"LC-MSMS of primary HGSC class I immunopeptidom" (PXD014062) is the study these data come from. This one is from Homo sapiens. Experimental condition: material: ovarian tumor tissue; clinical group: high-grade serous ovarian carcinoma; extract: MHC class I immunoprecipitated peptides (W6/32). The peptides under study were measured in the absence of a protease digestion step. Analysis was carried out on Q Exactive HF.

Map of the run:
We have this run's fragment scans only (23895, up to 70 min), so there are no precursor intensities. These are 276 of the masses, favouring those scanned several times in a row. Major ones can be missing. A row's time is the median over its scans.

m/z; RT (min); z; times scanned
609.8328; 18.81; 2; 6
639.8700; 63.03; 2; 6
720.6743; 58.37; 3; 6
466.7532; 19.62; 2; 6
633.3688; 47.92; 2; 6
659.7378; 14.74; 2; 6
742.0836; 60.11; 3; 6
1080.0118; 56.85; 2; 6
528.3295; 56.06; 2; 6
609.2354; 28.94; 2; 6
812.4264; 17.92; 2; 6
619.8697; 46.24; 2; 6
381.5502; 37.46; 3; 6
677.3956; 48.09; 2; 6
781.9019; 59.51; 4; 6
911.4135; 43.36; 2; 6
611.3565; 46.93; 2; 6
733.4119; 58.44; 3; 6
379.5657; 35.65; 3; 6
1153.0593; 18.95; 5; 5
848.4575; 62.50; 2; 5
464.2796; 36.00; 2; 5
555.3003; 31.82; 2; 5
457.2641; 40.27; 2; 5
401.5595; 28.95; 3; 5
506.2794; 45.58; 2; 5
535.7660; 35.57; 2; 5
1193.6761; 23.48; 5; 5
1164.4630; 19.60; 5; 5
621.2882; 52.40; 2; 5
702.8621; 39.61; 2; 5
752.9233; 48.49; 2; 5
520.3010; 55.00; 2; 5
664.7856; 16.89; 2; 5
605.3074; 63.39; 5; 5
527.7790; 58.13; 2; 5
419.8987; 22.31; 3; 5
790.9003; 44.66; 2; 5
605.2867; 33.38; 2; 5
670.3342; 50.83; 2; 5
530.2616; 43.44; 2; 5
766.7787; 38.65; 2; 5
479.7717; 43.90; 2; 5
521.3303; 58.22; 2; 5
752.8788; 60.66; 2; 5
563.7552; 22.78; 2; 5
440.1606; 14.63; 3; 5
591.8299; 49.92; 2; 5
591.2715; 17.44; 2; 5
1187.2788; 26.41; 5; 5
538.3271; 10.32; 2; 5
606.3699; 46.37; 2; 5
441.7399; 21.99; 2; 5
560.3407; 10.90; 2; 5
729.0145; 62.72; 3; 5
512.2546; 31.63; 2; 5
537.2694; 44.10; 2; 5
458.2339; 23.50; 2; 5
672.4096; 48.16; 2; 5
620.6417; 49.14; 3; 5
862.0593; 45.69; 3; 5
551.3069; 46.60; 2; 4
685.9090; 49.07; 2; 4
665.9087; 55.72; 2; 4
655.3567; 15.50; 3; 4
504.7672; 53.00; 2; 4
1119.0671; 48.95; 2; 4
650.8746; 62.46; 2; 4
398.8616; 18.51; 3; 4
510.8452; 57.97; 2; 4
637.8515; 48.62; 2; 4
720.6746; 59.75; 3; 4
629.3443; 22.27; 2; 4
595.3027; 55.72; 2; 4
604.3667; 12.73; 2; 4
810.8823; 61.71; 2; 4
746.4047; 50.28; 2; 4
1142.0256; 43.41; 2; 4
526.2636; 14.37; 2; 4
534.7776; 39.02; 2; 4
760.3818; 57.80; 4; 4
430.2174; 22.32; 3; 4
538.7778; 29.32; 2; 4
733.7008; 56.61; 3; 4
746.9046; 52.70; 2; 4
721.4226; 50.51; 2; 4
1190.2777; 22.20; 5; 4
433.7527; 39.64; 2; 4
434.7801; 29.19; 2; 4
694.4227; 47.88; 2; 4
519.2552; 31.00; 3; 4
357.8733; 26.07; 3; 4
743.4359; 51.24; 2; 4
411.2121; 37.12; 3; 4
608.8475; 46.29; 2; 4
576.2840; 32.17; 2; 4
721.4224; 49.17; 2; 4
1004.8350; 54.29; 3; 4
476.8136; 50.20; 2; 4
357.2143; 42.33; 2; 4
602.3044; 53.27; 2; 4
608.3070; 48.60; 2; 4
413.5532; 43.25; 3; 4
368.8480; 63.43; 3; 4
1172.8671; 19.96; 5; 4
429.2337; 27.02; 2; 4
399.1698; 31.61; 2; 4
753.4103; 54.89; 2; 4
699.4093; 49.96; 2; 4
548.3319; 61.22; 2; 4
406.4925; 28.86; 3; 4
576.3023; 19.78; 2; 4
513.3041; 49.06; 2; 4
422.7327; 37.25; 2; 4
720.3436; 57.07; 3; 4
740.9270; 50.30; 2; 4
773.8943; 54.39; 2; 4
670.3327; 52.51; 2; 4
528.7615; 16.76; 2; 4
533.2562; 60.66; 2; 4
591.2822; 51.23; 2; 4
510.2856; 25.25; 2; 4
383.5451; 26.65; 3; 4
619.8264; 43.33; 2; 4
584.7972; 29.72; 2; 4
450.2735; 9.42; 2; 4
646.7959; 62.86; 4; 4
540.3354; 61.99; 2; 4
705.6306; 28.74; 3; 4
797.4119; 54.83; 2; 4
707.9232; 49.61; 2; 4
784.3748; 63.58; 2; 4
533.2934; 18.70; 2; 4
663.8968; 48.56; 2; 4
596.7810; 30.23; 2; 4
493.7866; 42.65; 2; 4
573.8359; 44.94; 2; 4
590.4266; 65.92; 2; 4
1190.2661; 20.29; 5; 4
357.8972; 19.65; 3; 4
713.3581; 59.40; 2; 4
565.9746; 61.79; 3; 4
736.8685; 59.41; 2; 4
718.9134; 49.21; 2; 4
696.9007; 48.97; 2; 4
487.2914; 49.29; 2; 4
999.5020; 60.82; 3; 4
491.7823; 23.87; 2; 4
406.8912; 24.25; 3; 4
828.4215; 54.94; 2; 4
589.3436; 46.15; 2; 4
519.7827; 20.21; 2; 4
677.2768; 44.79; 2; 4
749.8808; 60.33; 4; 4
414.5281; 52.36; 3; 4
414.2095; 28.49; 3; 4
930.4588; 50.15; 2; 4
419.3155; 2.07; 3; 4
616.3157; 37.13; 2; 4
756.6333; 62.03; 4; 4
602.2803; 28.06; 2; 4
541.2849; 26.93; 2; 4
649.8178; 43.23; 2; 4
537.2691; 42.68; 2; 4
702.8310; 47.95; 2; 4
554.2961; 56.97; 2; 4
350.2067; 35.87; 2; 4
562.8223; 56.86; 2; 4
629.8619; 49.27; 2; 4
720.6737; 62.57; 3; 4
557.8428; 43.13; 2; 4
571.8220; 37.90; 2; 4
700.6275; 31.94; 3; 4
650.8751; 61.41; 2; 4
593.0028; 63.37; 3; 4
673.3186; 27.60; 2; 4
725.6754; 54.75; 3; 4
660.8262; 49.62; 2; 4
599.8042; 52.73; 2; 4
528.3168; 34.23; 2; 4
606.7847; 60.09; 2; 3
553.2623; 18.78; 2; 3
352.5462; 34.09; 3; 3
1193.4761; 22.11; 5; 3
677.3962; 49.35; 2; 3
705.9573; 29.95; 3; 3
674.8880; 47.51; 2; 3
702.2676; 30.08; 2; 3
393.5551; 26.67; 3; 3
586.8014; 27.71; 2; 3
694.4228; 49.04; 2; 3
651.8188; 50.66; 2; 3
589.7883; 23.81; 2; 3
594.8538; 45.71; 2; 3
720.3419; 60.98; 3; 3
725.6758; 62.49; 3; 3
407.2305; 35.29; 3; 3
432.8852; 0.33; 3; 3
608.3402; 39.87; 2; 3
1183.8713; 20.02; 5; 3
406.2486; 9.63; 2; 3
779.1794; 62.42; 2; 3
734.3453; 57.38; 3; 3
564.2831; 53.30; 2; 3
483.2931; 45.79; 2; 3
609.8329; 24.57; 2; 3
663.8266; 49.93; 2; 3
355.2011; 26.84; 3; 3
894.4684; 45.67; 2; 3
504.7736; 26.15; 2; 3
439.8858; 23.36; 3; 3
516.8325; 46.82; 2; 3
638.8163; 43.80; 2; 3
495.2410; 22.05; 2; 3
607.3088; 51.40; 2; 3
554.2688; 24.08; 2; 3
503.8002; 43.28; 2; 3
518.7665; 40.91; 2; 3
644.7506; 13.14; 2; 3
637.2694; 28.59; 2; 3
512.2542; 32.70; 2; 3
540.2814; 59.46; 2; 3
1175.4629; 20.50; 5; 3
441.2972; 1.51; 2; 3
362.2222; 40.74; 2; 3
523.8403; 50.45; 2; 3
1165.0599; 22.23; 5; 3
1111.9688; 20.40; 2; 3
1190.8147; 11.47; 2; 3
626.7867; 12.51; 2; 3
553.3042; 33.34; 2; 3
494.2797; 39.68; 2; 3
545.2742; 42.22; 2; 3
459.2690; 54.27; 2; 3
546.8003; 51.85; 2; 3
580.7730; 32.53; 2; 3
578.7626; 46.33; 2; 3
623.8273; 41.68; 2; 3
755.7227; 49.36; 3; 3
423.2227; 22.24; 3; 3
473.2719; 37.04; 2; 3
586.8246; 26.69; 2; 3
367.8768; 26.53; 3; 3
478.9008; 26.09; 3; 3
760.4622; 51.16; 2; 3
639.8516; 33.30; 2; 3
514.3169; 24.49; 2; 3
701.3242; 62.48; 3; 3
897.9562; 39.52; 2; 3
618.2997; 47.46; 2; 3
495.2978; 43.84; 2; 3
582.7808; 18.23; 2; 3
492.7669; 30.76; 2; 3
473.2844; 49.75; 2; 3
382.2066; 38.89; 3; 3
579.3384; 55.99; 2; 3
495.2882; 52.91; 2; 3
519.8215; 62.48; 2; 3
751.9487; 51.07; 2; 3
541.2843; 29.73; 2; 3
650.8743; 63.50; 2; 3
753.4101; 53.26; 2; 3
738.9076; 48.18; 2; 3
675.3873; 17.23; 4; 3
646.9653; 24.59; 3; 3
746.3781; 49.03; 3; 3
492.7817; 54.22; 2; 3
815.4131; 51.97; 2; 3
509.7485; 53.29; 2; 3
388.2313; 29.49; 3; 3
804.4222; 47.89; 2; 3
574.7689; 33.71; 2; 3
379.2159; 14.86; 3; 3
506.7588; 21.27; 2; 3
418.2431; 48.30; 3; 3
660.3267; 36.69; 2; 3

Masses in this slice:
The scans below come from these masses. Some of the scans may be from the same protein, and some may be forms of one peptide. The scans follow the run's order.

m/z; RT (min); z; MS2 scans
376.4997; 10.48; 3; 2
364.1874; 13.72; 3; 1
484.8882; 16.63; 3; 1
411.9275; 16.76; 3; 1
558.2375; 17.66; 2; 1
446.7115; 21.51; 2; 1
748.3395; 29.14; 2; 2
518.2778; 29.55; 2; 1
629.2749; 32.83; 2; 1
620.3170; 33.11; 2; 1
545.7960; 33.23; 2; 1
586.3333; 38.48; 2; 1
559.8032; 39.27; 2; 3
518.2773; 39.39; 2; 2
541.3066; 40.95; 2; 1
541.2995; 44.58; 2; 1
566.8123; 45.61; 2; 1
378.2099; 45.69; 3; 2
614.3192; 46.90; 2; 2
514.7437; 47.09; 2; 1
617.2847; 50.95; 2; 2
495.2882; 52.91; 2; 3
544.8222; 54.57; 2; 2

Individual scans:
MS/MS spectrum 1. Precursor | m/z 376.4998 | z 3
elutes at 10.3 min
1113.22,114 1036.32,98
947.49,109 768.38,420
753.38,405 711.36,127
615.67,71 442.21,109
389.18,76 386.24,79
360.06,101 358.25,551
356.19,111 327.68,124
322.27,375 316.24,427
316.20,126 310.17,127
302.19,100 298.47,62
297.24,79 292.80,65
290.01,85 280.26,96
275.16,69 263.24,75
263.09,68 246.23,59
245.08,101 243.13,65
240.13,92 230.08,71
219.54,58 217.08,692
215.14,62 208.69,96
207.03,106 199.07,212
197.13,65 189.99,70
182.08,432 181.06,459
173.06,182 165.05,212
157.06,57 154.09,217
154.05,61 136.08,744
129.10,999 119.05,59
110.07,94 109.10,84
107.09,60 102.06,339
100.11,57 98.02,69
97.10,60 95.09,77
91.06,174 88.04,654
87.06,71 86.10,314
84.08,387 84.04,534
Top hit: DEDGGSEKKY
Est. probability: 0.99
Lower-ranked matches: n/a
Source protein: Lysine-specific histone demethylase 2 (KDM1B, Q8NB78)
Fragment matches: 182.08 (y1); 310.17 (y2); 327.68 (y5(2+)); 711.36 (y6); 356.19 (y6(2+)); 768.38 (y7); 442.21 (y8(2+)); 245.08 (b2); 275.16 (y4-18(2+)); 88.04 (a1); 217.08 (a2); 230.08 (int DGG); 386.24 (int EKK); 84.04 (immonium E-18); 84.08 (immonium K-17); 102.06 (immonium E); 136.08 (immonium Y)

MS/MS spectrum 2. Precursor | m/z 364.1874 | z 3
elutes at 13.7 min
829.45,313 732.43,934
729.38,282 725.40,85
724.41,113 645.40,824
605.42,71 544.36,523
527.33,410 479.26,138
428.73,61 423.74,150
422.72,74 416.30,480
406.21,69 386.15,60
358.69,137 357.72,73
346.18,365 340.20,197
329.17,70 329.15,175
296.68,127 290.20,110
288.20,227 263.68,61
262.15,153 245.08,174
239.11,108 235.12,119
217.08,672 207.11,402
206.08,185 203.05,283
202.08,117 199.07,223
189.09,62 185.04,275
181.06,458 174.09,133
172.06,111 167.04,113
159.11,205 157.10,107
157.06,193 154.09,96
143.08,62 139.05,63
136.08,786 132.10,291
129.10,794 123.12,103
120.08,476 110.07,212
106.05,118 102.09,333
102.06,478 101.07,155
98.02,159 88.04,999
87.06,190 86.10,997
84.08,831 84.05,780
Top hit: DENSTQKRL
Est. probability: 0.99
Lower-ranked matches: n/a
Source protein: WD repeat-containing protein 3 (WDR3, Q9UNX4)
Fragment matches: 132.10 (y1); 288.20 (y2); 416.30 (y3); 544.36 (y4); 645.40 (y5); 732.43 (y6); 423.74 (y7(2+)); 245.08 (b2); 527.33 (y4-17); 357.72 (y6-18(2+)); 829.45 (y7-17); 479.26 (y8-18(2+)); 88.04 (a1); 217.08 (a2); 84.05 (immonium E-18); 84.08 (immonium K-17); 86.10 (immonium L/I); 87.06 (immonium N); 101.07 (immonium Q); 102.06 (immonium E)

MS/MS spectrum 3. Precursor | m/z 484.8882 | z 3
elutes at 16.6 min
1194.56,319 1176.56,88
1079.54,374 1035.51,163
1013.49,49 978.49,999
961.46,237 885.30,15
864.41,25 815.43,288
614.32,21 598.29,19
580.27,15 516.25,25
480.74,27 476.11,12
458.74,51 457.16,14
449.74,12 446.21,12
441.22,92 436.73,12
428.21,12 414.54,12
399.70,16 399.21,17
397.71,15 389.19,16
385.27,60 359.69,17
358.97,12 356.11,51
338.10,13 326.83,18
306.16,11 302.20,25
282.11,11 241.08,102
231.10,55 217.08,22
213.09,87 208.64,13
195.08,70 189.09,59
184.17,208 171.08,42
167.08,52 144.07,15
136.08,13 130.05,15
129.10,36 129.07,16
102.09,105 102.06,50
Top hit: EEDTPSYHRRY
Est. probability: 0.99
Lower-ranked matches: n/a
Source protein: Protein EFR3 homolog A (EFR3A, Q14156)
Fragment matches: 397.71 (y5(2+)); 441.22 (y6(2+)); 978.49 (y7); 1079.54 (y8); 1194.56 (y9); 614.32 (y4-17); 389.19 (y5-17(2+)); 864.41 (y6-17); 961.46 (y7-17); 480.74 (y7-18(2+)); 1176.56 (y9-18); 241.08 (b2-18); 356.11 (b3-18); 457.16 (b4-18); 102.06 (a1); 231.10 (a2); 189.09 (int DT-28); 217.08 (int DT); 136.08 (immonium Y)

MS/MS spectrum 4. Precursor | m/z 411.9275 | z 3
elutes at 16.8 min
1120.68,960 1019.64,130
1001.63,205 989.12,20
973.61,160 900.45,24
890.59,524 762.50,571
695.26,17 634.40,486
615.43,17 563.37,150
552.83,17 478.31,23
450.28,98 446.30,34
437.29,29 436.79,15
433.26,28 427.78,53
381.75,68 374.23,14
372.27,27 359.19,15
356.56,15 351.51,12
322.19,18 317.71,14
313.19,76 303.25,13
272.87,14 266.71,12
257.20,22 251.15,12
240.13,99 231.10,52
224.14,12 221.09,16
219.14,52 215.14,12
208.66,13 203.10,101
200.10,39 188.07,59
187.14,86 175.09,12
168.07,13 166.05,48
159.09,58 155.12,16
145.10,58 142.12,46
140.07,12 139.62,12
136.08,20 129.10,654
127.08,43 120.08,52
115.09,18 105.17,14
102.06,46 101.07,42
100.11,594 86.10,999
Top hit: ITEKKAIKRF
Est. probability: 0.99
Lower-ranked matches: n/a
Source protein: U5 small nuclear ribonucleoprotein 200 kDa helicase (SNRNP200, O75643)
Fragment matches: 322.19 (y2); 450.28 (y3); 563.37 (y4); 634.40 (y5); 317.71 (y5(2+)); 762.50 (y6); 381.75 (y6(2+)); 890.59 (y7); 1019.64 (y8); 1120.68 (y9); 374.23 (y9(3+)); 215.14 (b2); 433.26 (y3-17); 437.29 (y7-17(2+)); 1001.63 (y8-18); 187.14 (a2); 203.10 (int TE-28); 231.10 (int TE); 257.20 (int KK); 359.19 (int TEK); 86.10 (immonium L/I); 102.06 (immonium E); 120.08 (immonium F)

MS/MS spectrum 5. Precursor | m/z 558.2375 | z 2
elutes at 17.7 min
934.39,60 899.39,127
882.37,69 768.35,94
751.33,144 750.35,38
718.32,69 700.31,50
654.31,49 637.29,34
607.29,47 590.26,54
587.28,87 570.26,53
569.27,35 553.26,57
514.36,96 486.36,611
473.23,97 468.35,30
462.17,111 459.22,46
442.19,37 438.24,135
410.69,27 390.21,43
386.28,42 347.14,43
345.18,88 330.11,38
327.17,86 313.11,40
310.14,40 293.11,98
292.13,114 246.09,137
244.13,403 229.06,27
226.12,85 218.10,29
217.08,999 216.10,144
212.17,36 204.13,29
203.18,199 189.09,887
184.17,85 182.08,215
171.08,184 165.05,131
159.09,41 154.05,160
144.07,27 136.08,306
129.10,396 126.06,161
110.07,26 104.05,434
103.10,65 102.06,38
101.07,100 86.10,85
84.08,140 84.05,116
Top hit: SEMNTDKQY
Est. probability: 0.99
Lower-ranked matches: n/a
Source protein: 60S ribosomal export protein NMD3 (NMD3, Q96D46)
Fragment matches: 182.08 (y1); 310.14 (y2); 438.24 (y3); 553.26 (y4); 654.31 (y5); 768.35 (y6); 899.39 (y7); 217.08 (b2); 462.17 (b4); 934.39 (b8); 292.13 (y2-18); 293.11 (y2-17); 637.29 (y5-17); 750.35 (y6-18); 751.33 (y6-17); 882.37 (y7-17); 330.11 (b3-18); 189.09 (a2); 216.10 (int NT); 218.10 (int MN-28); 244.13 (int DK); 246.09 (int MN); 327.17 (int TDK-18); 345.18 (int TDK); 347.14 (int MNT); 459.22 (int NTDK); 473.23 (int TDKQ); 84.05 (immonium E-18); 84.08 (immonium K-17); 101.07 (immonium Q); 102.06 (immonium E); 104.05 (immonium M); 136.08 (immonium Y)

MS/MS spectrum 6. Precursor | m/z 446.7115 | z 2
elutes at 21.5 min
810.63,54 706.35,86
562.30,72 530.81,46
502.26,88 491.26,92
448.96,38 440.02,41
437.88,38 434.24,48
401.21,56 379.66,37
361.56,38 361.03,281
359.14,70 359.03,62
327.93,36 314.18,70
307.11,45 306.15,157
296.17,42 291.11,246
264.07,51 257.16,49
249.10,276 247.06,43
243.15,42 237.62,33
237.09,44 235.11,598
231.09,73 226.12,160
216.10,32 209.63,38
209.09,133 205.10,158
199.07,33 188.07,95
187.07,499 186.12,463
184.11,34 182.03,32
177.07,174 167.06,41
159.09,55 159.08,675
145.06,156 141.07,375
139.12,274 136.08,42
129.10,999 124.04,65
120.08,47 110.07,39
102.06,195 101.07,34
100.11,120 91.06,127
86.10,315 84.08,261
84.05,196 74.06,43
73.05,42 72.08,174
Top hit: GESGAGKTW
Est. probability: 0.99
Lower-ranked matches: n/a
Source protein: Unconventional myosin-XIX (MYO19, Q96H55)
Fragment matches: 205.10 (y1); 306.15 (y2); 434.24 (y3); 491.26 (y4); 562.30 (y5); 706.35 (y7); 187.07 (b2); 237.62 (y4-17(2+)); 159.08 (a2); 216.10 (int SGA); 257.16 (int AGK); 314.18 (int GAGK); 74.06 (immonium T); 84.05 (immonium E-18); 84.08 (immonium K-17); 102.06 (immonium E); 159.09 (immonium W)

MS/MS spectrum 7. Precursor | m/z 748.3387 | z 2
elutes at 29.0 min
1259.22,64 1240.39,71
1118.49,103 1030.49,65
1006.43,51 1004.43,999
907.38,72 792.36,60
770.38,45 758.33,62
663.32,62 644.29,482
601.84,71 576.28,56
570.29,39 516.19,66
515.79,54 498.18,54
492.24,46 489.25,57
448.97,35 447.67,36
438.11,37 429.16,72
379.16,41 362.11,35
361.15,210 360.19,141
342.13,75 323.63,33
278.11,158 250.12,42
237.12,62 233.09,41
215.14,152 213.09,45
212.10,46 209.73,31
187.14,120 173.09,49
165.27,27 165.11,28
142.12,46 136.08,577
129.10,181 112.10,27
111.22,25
Top hit: LTYNPDESSKPNM
Est. probability: 0.99
Lower-ranked matches: n/a
Source protein: Fibrinogen gamma chain (FGG, P02679)
Fragment matches: 361.15 (y3); 489.25 (y4); 576.28 (y5); 663.32 (y6); 792.36 (y7); 907.38 (y8); 1004.43 (y9); 1118.49 (y10); 215.14 (b2); 492.24 (b4); 360.19 (b3-18); 187.14 (a2); 212.10 (int NP); 213.09 (int PD); 250.12 (int YN-28); 278.11 (int YN); 342.13 (int PDE); 379.16 (int TYN); 429.16 (int PDES); 516.19 (int PDESS); 644.29 (int PDESSK); 136.08 (immonium Y)

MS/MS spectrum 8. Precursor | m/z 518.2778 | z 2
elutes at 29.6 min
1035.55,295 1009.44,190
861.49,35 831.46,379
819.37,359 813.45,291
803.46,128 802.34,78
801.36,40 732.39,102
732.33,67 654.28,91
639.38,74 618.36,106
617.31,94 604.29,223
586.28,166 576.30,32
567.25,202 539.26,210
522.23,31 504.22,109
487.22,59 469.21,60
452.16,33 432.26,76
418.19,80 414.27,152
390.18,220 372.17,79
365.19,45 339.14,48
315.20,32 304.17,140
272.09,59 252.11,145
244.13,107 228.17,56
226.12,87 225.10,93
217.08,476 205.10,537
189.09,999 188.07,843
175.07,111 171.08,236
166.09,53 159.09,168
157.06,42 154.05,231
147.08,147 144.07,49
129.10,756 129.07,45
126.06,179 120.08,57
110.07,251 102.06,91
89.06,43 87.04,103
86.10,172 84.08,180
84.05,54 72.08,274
Top hit: SSDKSVKVW
Est. probability: 0.99
Lower-ranked matches: n/a
Source protein: Superkiller complex protein 8 (SKIC8, Q9GZS3)
Fragment matches: 205.10 (y1); 304.17 (y2); 432.26 (y3); 618.36 (y5); 861.49 (y7); 175.07 (b2); 418.19 (b4); 604.29 (b6); 732.39 (b7); 831.46 (b8); 157.06 (b2-18); 272.09 (b3-18); 487.22 (b5-18); 586.28 (b6-18); 813.45 (b8-18); 147.08 (a2); 576.30 (a6); 803.46 (a8); 1035.55 (parent); 315.20 (int KSV); 414.27 (int SVKV); 72.08 (immonium V); 84.08 (immonium K-17); 159.09 (immonium W)
Probably co-isolated: SESDLNHSF, 2+, precursor 518.22. Ions: 166.09 (y1); 217.08 (b2); 390.18 (y3); 504.22 (y4); 617.31 (y5); 732.33 (y6); 819.37 (y7)

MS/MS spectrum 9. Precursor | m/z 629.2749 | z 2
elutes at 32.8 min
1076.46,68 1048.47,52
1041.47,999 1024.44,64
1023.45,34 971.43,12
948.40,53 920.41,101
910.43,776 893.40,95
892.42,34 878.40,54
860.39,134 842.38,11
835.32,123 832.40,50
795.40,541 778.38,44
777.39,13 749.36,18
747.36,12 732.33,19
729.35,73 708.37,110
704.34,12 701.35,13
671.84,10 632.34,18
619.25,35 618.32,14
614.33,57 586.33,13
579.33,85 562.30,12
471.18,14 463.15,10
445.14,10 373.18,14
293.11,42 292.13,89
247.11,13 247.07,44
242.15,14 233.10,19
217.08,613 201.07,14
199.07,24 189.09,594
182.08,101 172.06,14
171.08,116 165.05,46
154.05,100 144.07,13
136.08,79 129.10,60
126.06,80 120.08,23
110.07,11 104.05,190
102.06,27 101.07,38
Top hit: SEMDSERLQY
Est. probability: 0.99
Lower-ranked matches: n/a
Source protein: Liprin-beta-1 (PPFIBP1, Q86W92)
Fragment matches: 182.08 (y1); 579.33 (y4); 708.37 (y5); 795.40 (y6); 910.43 (y7); 1041.47 (y8); 217.08 (b2); 463.15 (b4); 835.32 (b7); 948.40 (b8); 1076.46 (b9); 292.13 (y2-18); 293.11 (y2-17); 562.30 (y4-17); 777.39 (y6-18); 778.38 (y6-17); 892.42 (y7-18); 893.40 (y7-17); 1023.45 (y8-18); 1024.44 (y8-17); 199.07 (b2-18); 445.14 (b4-18); 189.09 (a2); 920.41 (a8); 1048.47 (a9); 242.15 (int LQ); 247.07 (int MD); 373.18 (int SER); 101.07 (immonium Q); 102.06 (immonium E); 104.05 (immonium M); 136.08 (immonium Y)

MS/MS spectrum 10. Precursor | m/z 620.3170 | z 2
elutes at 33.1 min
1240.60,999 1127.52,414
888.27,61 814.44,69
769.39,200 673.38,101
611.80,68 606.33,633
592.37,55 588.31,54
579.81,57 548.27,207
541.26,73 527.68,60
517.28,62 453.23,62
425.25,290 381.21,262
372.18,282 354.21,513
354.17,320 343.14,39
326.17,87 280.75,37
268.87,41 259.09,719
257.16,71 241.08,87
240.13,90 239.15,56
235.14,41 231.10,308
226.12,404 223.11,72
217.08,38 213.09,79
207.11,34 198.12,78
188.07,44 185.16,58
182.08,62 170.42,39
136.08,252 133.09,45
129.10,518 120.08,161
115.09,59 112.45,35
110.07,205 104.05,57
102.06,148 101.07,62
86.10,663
Top hit: EEIVYPQKAY
Est. probability: 0.99
Lower-ranked matches: n/a
Source protein: Solute carrier family 53 member 1 (XPR1, Q9UBH6)
Fragment matches: 182.08 (y1); 381.21 (y3); 606.33 (y5); 769.39 (y6); 259.09 (b2); 372.18 (b3); 241.08 (b2-18); 354.17 (b3-18); 453.23 (b4-18); 102.06 (a1); 231.10 (a2); 611.80 (parent-17(2+)); 198.12 (int PQ-28); 226.12 (int PQ); 257.16 (int QK); 354.21 (int PQK); 425.25 (int PQKA); 517.28 (int YPQK); 86.10 (immonium L/I); 101.07 (immonium Q); 136.08 (immonium Y)

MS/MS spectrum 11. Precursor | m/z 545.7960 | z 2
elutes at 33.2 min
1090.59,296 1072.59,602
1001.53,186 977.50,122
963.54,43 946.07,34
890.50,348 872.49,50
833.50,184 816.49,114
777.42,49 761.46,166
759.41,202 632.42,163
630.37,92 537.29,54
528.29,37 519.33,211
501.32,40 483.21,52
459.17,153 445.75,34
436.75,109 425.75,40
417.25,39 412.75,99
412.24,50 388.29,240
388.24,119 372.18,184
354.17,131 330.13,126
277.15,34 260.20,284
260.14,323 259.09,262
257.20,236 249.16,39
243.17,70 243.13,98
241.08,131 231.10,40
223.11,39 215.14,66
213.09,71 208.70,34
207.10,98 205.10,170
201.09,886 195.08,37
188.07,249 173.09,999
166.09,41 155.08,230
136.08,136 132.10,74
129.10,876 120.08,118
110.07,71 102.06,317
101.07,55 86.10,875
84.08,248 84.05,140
Top hit: AEEEIMKKI
Est. probability: 0.99
Lower-ranked matches: n/a
Source protein: Insulin-like growth factor 2 mRNA-binding protein 3 (IGF2BP3, O00425)
Fragment matches: 132.10 (y1); 260.20 (y2); 388.29 (y3); 519.33 (y4); 632.42 (y5); 761.46 (y6); 890.50 (y7); 445.75 (y7(2+)); 201.09 (b2); 330.13 (b3); 459.17 (b4); 243.17 (y2-17); 501.32 (y4-18); 872.49 (y7-18); 436.75 (y7-18(2+)); 1001.53 (y8-18); 173.09 (a2); 1090.59 (parent); 215.14 (int EI-28); 231.10 (int EE-28); 241.08 (int EE-18); 243.13 (int EI); 257.20 (int KK); 259.09 (int EE); 260.14 (int MK); 354.17 (int EEI-18); 372.18 (int EEI); 388.24 (int MKK); 84.05 (immonium E-18); 84.08 (immonium K-17); 86.10 (immonium L/I); 102.06 (immonium E)

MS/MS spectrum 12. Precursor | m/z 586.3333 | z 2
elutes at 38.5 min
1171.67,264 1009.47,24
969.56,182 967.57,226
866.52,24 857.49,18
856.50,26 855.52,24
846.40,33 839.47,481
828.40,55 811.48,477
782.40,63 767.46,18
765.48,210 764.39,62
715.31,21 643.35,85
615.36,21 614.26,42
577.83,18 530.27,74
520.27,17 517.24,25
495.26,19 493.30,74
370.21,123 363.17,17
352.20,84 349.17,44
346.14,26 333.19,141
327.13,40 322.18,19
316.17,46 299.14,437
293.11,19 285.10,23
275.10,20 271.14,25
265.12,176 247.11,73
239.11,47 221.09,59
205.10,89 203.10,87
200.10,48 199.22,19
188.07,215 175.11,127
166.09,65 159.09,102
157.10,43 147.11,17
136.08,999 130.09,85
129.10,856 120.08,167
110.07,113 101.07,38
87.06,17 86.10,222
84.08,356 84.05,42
Top hit: TTNGRLPVKW
Est. probability: 0.99
Lower-ranked matches: n/a
Source protein: Fibroblast growth factor receptor 3 (FGFR3, P22607) (or a close relative)
Fragment matches: 205.10 (y1); 333.19 (y2); 855.52 (y7); 969.56 (y8); 203.10 (b2); 530.27 (b5); 643.35 (b6); 322.18 (b6(2+)); 839.47 (b8); 967.57 (b9); 316.17 (y2-17); 175.11 (a2); 615.36 (a6); 811.48 (a8); 84.08 (immonium K-17); 86.10 (immonium L/I); 87.06 (immonium N); 159.09 (immonium W)

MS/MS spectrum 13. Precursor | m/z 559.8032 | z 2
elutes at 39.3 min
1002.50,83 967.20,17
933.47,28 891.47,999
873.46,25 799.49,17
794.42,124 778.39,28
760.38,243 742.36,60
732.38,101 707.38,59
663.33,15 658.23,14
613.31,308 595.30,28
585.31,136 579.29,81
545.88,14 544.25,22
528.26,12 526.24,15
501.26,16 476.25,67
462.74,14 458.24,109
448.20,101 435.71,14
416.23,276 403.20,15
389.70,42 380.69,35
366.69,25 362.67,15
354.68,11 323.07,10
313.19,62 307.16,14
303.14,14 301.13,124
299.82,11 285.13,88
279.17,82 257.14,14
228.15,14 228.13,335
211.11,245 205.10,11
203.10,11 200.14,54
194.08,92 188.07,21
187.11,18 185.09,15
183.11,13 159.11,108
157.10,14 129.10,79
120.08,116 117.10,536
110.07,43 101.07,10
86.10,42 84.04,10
Top hit: VQPSKYHFL
Est. probability: 0.99
Lower-ranked matches: n/a
Source protein: Melanoma-associated antigen F1 (MAGEF1, Q9HAY2)
Fragment matches: 279.17 (y2); 416.23 (y3); 579.29 (y4); 707.38 (y5); 794.42 (y6); 891.47 (y7); 228.13 (b2); 873.46 (y7-18); 1002.50 (y8-17); 501.26 (y8-18(2+)); 211.11 (b2-17); 200.14 (a2); 157.10 (int PS-28); 185.09 (int PS); 257.14 (int HF-28); 285.13 (int HF); 301.13 (int YH); 313.19 (int PSK); 448.20 (int YHF); 476.25 (int PSKY); 613.31 (int PSKYH); 760.38 (int PSKYHF); 84.04 (immonium Q-17); 86.10 (immonium L/I); 101.07 (immonium Q); 110.07 (immonium H); 120.08 (immonium F)

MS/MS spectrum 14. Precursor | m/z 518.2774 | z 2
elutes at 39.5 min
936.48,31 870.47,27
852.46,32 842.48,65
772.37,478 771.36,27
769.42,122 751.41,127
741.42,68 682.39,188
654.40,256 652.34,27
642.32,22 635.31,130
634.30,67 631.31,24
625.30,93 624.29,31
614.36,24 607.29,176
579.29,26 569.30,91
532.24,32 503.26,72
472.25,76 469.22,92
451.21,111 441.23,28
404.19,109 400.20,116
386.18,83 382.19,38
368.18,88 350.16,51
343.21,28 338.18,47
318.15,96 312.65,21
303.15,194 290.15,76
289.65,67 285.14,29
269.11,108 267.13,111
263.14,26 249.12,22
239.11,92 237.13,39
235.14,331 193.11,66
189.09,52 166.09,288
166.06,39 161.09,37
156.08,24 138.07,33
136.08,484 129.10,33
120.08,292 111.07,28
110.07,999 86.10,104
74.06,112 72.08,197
Top hit: VSREPLSTF
Est. probability: 0.99
Lower-ranked matches: n/a
Source protein: Ral guanine nucleotide dissociation stimulator-like 3 (RGL3, Q3MIN7)
Fragment matches: 166.09 (y1); 267.13 (y2); 936.48 (y8); 343.21 (b3); 472.25 (b4); 569.30 (b5); 682.39 (b6); 769.42 (b7); 870.47 (b8); 249.12 (y2-18); 751.41 (b7-18); 852.46 (b8-18); 654.40 (a6); 741.42 (a7); 842.48 (a8); 72.08 (immonium V); 74.06 (immonium T); 86.10 (immonium L/I); 120.08 (immonium F)

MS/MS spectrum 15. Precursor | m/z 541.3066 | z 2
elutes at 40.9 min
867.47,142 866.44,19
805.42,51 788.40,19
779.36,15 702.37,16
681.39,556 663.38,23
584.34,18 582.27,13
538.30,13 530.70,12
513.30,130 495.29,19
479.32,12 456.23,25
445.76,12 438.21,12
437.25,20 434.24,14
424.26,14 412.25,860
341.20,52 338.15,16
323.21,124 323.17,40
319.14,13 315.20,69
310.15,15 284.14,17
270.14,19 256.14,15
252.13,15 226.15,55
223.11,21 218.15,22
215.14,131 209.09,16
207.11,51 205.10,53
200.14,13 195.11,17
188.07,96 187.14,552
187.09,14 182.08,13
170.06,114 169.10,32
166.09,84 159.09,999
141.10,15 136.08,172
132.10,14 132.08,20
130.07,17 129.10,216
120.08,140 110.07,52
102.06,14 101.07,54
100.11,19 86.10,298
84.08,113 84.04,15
Top hit: TLWPATPPKA
Est. probability: 0.99
Lower-ranked matches: n/a
Source protein: Uncharacterized protein C6orf132 (C6orf132, Q5T0Z8)
Fragment matches: 218.15 (y2); 315.20 (y3); 412.25 (y4); 513.30 (y5); 584.34 (y6); 681.39 (y7); 341.20 (y7(2+)); 867.47 (y8); 434.24 (y8(2+)); 215.14 (b2); 200.14 (y2-18); 495.29 (y5-18); 663.38 (y7-18); 187.14 (a2); 141.10 (int PA-28); 169.10 (int PA); 195.11 (int PP); 226.15 (int PK); 252.13 (int PAT-18); 256.14 (int WP-28); 270.14 (int PAT); 284.14 (int WP); 323.21 (int PPK); 424.26 (int TPPK); 456.23 (int WPAT); 84.08 (immonium K-17); 86.10 (immonium L/I); 159.09 (immonium W)

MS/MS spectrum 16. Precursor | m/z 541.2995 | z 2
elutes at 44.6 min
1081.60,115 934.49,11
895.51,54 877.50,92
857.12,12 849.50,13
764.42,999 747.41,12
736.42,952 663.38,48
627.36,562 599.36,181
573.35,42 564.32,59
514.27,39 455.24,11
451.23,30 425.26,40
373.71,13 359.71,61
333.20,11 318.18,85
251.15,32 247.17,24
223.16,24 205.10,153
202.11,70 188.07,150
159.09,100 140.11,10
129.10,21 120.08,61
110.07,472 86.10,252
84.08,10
Top hit: ASARAGIHLW
Est. probability: 0.90
Lower-ranked matches: n/a
Source protein: Melanoma-associated antigen F1 (MAGEF1, Q9HAY2)
Fragment matches: 205.10 (y1); 318.18 (y2); 455.24 (y3); 514.27 (b6); 627.36 (b7); 764.42 (b8); 877.50 (b9); 373.71 (b8-18(2+)); 599.36 (a7); 736.42 (a8); 849.50 (a9); 223.16 (int IH-28); 251.15 (int IH); 86.10 (immonium L/I); 110.07 (immonium H); 159.09 (immonium W)

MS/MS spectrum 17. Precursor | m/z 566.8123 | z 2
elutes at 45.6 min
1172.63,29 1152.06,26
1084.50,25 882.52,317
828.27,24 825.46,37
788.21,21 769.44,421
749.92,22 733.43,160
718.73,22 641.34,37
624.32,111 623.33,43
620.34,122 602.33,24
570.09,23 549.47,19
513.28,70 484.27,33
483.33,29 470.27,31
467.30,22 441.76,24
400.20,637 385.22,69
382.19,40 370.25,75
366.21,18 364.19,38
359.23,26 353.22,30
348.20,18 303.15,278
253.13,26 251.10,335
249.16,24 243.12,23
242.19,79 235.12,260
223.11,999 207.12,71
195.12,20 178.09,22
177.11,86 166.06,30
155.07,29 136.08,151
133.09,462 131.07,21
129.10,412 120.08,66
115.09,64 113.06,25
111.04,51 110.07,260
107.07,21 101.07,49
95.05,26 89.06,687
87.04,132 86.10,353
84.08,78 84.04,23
Top hit: SYLKQLPHF
Est. probability: 0.99
Lower-ranked matches: n/a
Source protein: U5 small nuclear ribonucleoprotein 200 kDa helicase (SNRNP200, O75643)
Fragment matches: 303.15 (y2); 400.20 (y3); 513.28 (y4); 641.34 (y5); 769.44 (y6); 385.22 (y6(2+)); 882.52 (y7); 441.76 (y7(2+)); 251.10 (b2); 364.19 (b3); 620.34 (b5); 733.43 (b6); 484.27 (b8(2+)); 382.19 (y3-18); 624.32 (y5-17); 602.33 (b5-18); 223.11 (a2); 207.12 (int PH-28); 235.12 (int PH); 242.19 (int LK); 348.20 (int LPH); 370.25 (int LKQ); 467.30 (int KQLP); 483.33 (int LKQL); 84.04 (immonium Q-17); 84.08 (immonium K-17); 86.10 (immonium L/I); 101.07 (immonium Q); 110.07 (immonium H); 120.08 (immonium F); 136.08 (immonium Y)

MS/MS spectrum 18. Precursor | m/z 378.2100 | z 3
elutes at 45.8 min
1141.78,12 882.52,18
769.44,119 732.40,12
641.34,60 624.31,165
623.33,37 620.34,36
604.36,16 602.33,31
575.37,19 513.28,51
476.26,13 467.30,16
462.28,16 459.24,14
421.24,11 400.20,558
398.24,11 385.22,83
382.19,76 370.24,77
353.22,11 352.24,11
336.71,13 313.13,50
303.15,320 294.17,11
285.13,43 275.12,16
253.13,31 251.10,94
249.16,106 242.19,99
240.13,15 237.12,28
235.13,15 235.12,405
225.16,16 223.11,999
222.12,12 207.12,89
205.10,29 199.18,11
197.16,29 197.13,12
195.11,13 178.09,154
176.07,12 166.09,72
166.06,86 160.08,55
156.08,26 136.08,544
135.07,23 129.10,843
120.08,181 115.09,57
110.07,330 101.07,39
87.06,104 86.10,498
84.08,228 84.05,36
The same neutral mass as scan 17, in a different charge state and at about the same time. Recurring here: that scan's b5, y2, y3, y4, y5, y6, y6(2+) and y7.
Top hit: SYLKQLPHF
Est. probability: 0.99
Lower-ranked matches: n/a
Source protein: U5 small nuclear ribonucleoprotein 200 kDa helicase (SNRNP200, O75643)
Fragment matches: 166.09 (y1); 303.15 (y2); 400.20 (y3); 513.28 (y4); 641.34 (y5); 769.44 (y6); 385.22 (y6(2+)); 882.52 (y7); 251.10 (b2); 620.34 (b5); 285.13 (y2-18); 382.19 (y3-18); 624.31 (y5-17); 602.33 (b5-18); 223.11 (a2); 207.12 (int PH-28); 235.12 (int PH); 242.19 (int LK); 370.24 (int LKQ); 467.30 (int KQLP); 476.26 (int QLPH); 84.05 (immonium Q-17); 84.08 (immonium K-17); 86.10 (immonium L/I); 101.07 (immonium Q); 110.07 (immonium H); 120.08 (immonium F); 136.08 (immonium Y)

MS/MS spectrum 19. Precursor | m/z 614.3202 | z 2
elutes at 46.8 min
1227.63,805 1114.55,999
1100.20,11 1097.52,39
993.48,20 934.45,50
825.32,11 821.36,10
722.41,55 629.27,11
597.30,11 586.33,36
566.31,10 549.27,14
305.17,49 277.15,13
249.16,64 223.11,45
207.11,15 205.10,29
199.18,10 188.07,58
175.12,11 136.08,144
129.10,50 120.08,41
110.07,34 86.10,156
Top hit: LYNDRMFRI
Est. probability: 0.98
Lower-ranked matches: n/a
Source protein: Cytochrome b-c1 complex subunit 7 (UQCRB, P14927)
Fragment matches: 566.31 (y4); 722.41 (y5); 1114.55 (y8); 277.15 (b2); 934.45 (y7-17); 1097.52 (y8-17); 549.27 (y8-17(2+)); 249.16 (a2); 1227.63 (parent); 86.10 (immonium L/I); 120.08 (immonium F); 136.08 (immonium Y)

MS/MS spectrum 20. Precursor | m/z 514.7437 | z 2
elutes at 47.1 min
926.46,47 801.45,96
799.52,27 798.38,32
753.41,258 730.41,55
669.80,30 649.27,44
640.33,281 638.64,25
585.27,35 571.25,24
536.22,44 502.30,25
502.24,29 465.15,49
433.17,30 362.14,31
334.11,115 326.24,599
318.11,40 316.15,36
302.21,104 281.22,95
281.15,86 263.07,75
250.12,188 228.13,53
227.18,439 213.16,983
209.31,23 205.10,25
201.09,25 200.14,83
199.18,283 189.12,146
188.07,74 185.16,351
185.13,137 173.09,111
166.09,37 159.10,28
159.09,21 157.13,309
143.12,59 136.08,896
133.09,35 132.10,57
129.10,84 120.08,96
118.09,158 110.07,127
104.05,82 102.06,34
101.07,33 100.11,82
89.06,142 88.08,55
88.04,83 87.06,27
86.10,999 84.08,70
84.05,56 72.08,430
Top hit: ALMADM[Oxidation]VYV
Est. probability: 0.65
Lower-ranked matches: n/a
Source protein: U5 small nuclear ribonucleoprotein 200 kDa helicase (SNRNP200, O75643), if the peptide is right
Fragment matches: 118.09 (y1); 281.15 (y2); 185.13 (b2); 502.24 (b5); 649.27 (b6); 585.27 (b6-64); 157.13 (a2); 318.11 (int MAD); 334.11 (int ADM[Oxidation]); 362.14 (int DM[Oxidation]V); 433.17 (int ADM[Oxidation]V); 465.15 (int MADM[Oxidation]); 72.08 (immonium V); 86.10 (immonium L/I); 88.04 (immonium D); 104.05 (immonium M); 136.08 (immonium Y)

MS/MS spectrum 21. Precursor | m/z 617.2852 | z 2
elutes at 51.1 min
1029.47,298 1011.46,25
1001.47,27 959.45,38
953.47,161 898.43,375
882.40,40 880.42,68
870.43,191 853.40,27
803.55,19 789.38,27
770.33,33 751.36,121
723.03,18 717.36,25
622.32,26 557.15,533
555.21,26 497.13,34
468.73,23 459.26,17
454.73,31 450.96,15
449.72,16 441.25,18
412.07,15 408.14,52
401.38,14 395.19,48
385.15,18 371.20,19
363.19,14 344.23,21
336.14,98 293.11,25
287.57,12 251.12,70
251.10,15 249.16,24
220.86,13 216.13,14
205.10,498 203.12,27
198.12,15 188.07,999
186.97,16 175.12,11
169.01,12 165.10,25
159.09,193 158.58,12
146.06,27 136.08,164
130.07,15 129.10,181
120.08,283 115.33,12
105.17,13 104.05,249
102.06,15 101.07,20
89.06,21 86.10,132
Top hit: KSKDYEFMW
Est. probability: 0.99
Lower-ranked matches: n/a
Source protein: Creatine kinase B-type (CKB, P12277)
Fragment matches: 205.10 (y1); 336.14 (y2); 216.13 (b2); 344.23 (b3); 459.26 (b4); 622.32 (b5); 751.36 (b6); 898.43 (b7); 449.72 (b7(2+)); 1029.47 (b8); 198.12 (b2-18); 441.25 (b4-18); 880.42 (b7-18); 1011.46 (b8-18); 870.43 (a7); 1001.47 (a8); 293.11 (int YE); 408.14 (int DYE); 555.21 (int DYEF); 102.06 (immonium E); 104.05 (immonium M); 120.08 (immonium F); 136.08 (immonium Y); 159.09 (immonium W)

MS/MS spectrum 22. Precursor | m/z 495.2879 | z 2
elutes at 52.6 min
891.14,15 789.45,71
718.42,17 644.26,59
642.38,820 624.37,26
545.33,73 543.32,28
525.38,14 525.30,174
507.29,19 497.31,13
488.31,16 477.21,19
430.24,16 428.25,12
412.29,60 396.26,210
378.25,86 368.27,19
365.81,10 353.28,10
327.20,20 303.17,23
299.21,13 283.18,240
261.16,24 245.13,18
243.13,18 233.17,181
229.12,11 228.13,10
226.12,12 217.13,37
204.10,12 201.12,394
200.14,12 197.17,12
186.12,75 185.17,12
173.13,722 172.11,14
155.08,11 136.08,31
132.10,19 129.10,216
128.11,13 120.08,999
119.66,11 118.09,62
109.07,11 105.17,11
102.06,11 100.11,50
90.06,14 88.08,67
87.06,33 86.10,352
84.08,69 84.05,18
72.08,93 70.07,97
Top hit: SLFPGKLEV
Est. probability: 0.99
Lower-ranked matches: n/a
Source protein: Protein flightless-1 homolog (FLII, Q13045)
Fragment matches: 118.09 (y1); 488.31 (y4); 545.33 (y5); 642.38 (y6); 789.45 (y7); 201.12 (b2); 229.12 (y2-18); 624.37 (y6-18); 173.13 (a2); 155.08 (int PG); 186.12 (int GK); 217.13 (int FP-28); 233.17 (int LF-28); 243.13 (int LE); 245.13 (int FP); 261.16 (int LF); 283.18 (int PGK); 299.21 (int GKL); 396.26 (int PGKL); 428.25 (int GKLE); 430.24 (int FPGK); 525.30 (int PGKLE); 70.07 (immonium P); 72.08 (immonium V); 84.05 (immonium E-18); 84.08 (immonium K-17); 86.10 (immonium L/I); 102.06 (immonium E); 120.08 (immonium F)

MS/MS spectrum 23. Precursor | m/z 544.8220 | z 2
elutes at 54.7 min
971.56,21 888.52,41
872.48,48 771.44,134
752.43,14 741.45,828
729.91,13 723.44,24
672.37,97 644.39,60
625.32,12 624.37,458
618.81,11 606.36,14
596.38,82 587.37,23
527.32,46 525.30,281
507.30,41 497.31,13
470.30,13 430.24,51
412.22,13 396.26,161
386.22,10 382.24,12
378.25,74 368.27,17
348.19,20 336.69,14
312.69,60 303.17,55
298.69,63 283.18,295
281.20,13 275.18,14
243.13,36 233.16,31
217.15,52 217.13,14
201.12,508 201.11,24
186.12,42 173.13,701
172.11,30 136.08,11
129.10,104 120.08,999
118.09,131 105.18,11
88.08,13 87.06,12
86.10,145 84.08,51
Against scan 22, this peptide measures about 99.07 Da heavier. Shared peaks include that scan's b2 and y1. Moved by the same mass: that scan's y4 to 587.37 (y5 here), y5 to 644.39 (y6 here), y6 to 741.45 (y7 here), y7 to 888.52 (y8 here).
Top hit: SLFPGKLEVV
Est. probability: 0.99
Lower-ranked matches: n/a
Source protein: Protein flightless-1 homolog (FLII, Q13045)
Fragment matches: 118.09 (y1); 217.15 (y2); 587.37 (y5); 644.39 (y6); 741.45 (y7); 888.52 (y8); 201.12 (b2); 348.19 (b3); 872.48 (b8); 971.56 (b9); 723.44 (y7-18); 173.13 (a2); 186.12 (int GK); 243.13 (int LE); 283.18 (int PGK); 396.26 (int PGKL); 430.24 (int FPGK); 470.30 (int KLEV); 525.30 (int PGKLE); 624.37 (int PGKLEV); 84.08 (immonium K-17); 86.10 (immonium L/I); 120.08 (immonium F)

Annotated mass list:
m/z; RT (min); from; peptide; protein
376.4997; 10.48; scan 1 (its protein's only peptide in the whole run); DEDGGSEKKY; KDM1B (rests on one peptide)
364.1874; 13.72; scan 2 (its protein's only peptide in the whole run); DENSTQKRL; WDR3 (rests on one peptide)
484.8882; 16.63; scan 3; EEDTPSYHRRY; EFR3A
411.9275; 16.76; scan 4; ITEKKAIKRF; SNRNP200
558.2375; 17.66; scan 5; SEMNTDKQY; NMD3
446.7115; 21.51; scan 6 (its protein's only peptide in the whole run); GESGAGKTW; MYO19 (rests on one peptide)
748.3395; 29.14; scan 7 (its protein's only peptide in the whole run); LTYNPDESSKPNM; FGG (rests on one peptide)
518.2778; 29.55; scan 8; SSDKSVKVW; SKIC8
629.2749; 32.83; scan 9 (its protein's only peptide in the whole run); SEMDSERLQY; PPFIBP1 (rests on one peptide)
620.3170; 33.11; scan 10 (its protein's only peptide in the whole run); EEIVYPQKAY; XPR1 (rests on one peptide)
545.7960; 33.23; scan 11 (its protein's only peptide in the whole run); AEEEIMKKI; IGF2BP3 (rests on one peptide)
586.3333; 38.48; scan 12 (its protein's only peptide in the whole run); TTNGRLPVKW; FGFR3 (or a close relative) (rests on one peptide)
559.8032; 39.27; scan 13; VQPSKYHFL; MAGEF1
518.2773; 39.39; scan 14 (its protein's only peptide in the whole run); VSREPLSTF; RGL3 (rests on one peptide)
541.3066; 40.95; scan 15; TLWPATPPKA; C6orf132
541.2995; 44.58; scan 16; ASARAGIHLW; MAGEF1
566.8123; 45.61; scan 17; SYLKQLPHF; SNRNP200
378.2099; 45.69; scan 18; SYLKQLPHF; SNRNP200
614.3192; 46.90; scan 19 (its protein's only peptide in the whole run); LYNDRMFRI; UQCRB (rests on one peptide)
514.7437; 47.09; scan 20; ALMADM[Oxidation]VYV (uncertain); SNRNP200, if the peptide is right
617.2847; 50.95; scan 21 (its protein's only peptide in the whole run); KSKDYEFMW; CKB (rests on one peptide)
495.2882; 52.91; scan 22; SLFPGKLEV; FLII
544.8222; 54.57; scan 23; SLFPGKLEVV; FLII

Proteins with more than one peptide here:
- Scans 4, 17 and 18: 2 peptides of U5 small nuclear ribonucleoprotein 200 kDa helicase (SNRNP200, O75643). These scans cover residues 692-701 and 1958-1966 of its 2136 residues. Scan 20 may belong here too.
- Scans 13 and 16: 2 peptides of Melanoma-associated antigen F1 (MAGEF1, Q9HAY2). These scans cover residues 198-206 and 298-307 of its 307 residues.
- Scans 22 and 23: 2 peptides of Protein flightless-1 homolog (FLII, Q13045). These scans cover residues 1010-1019 of its 1269 residues.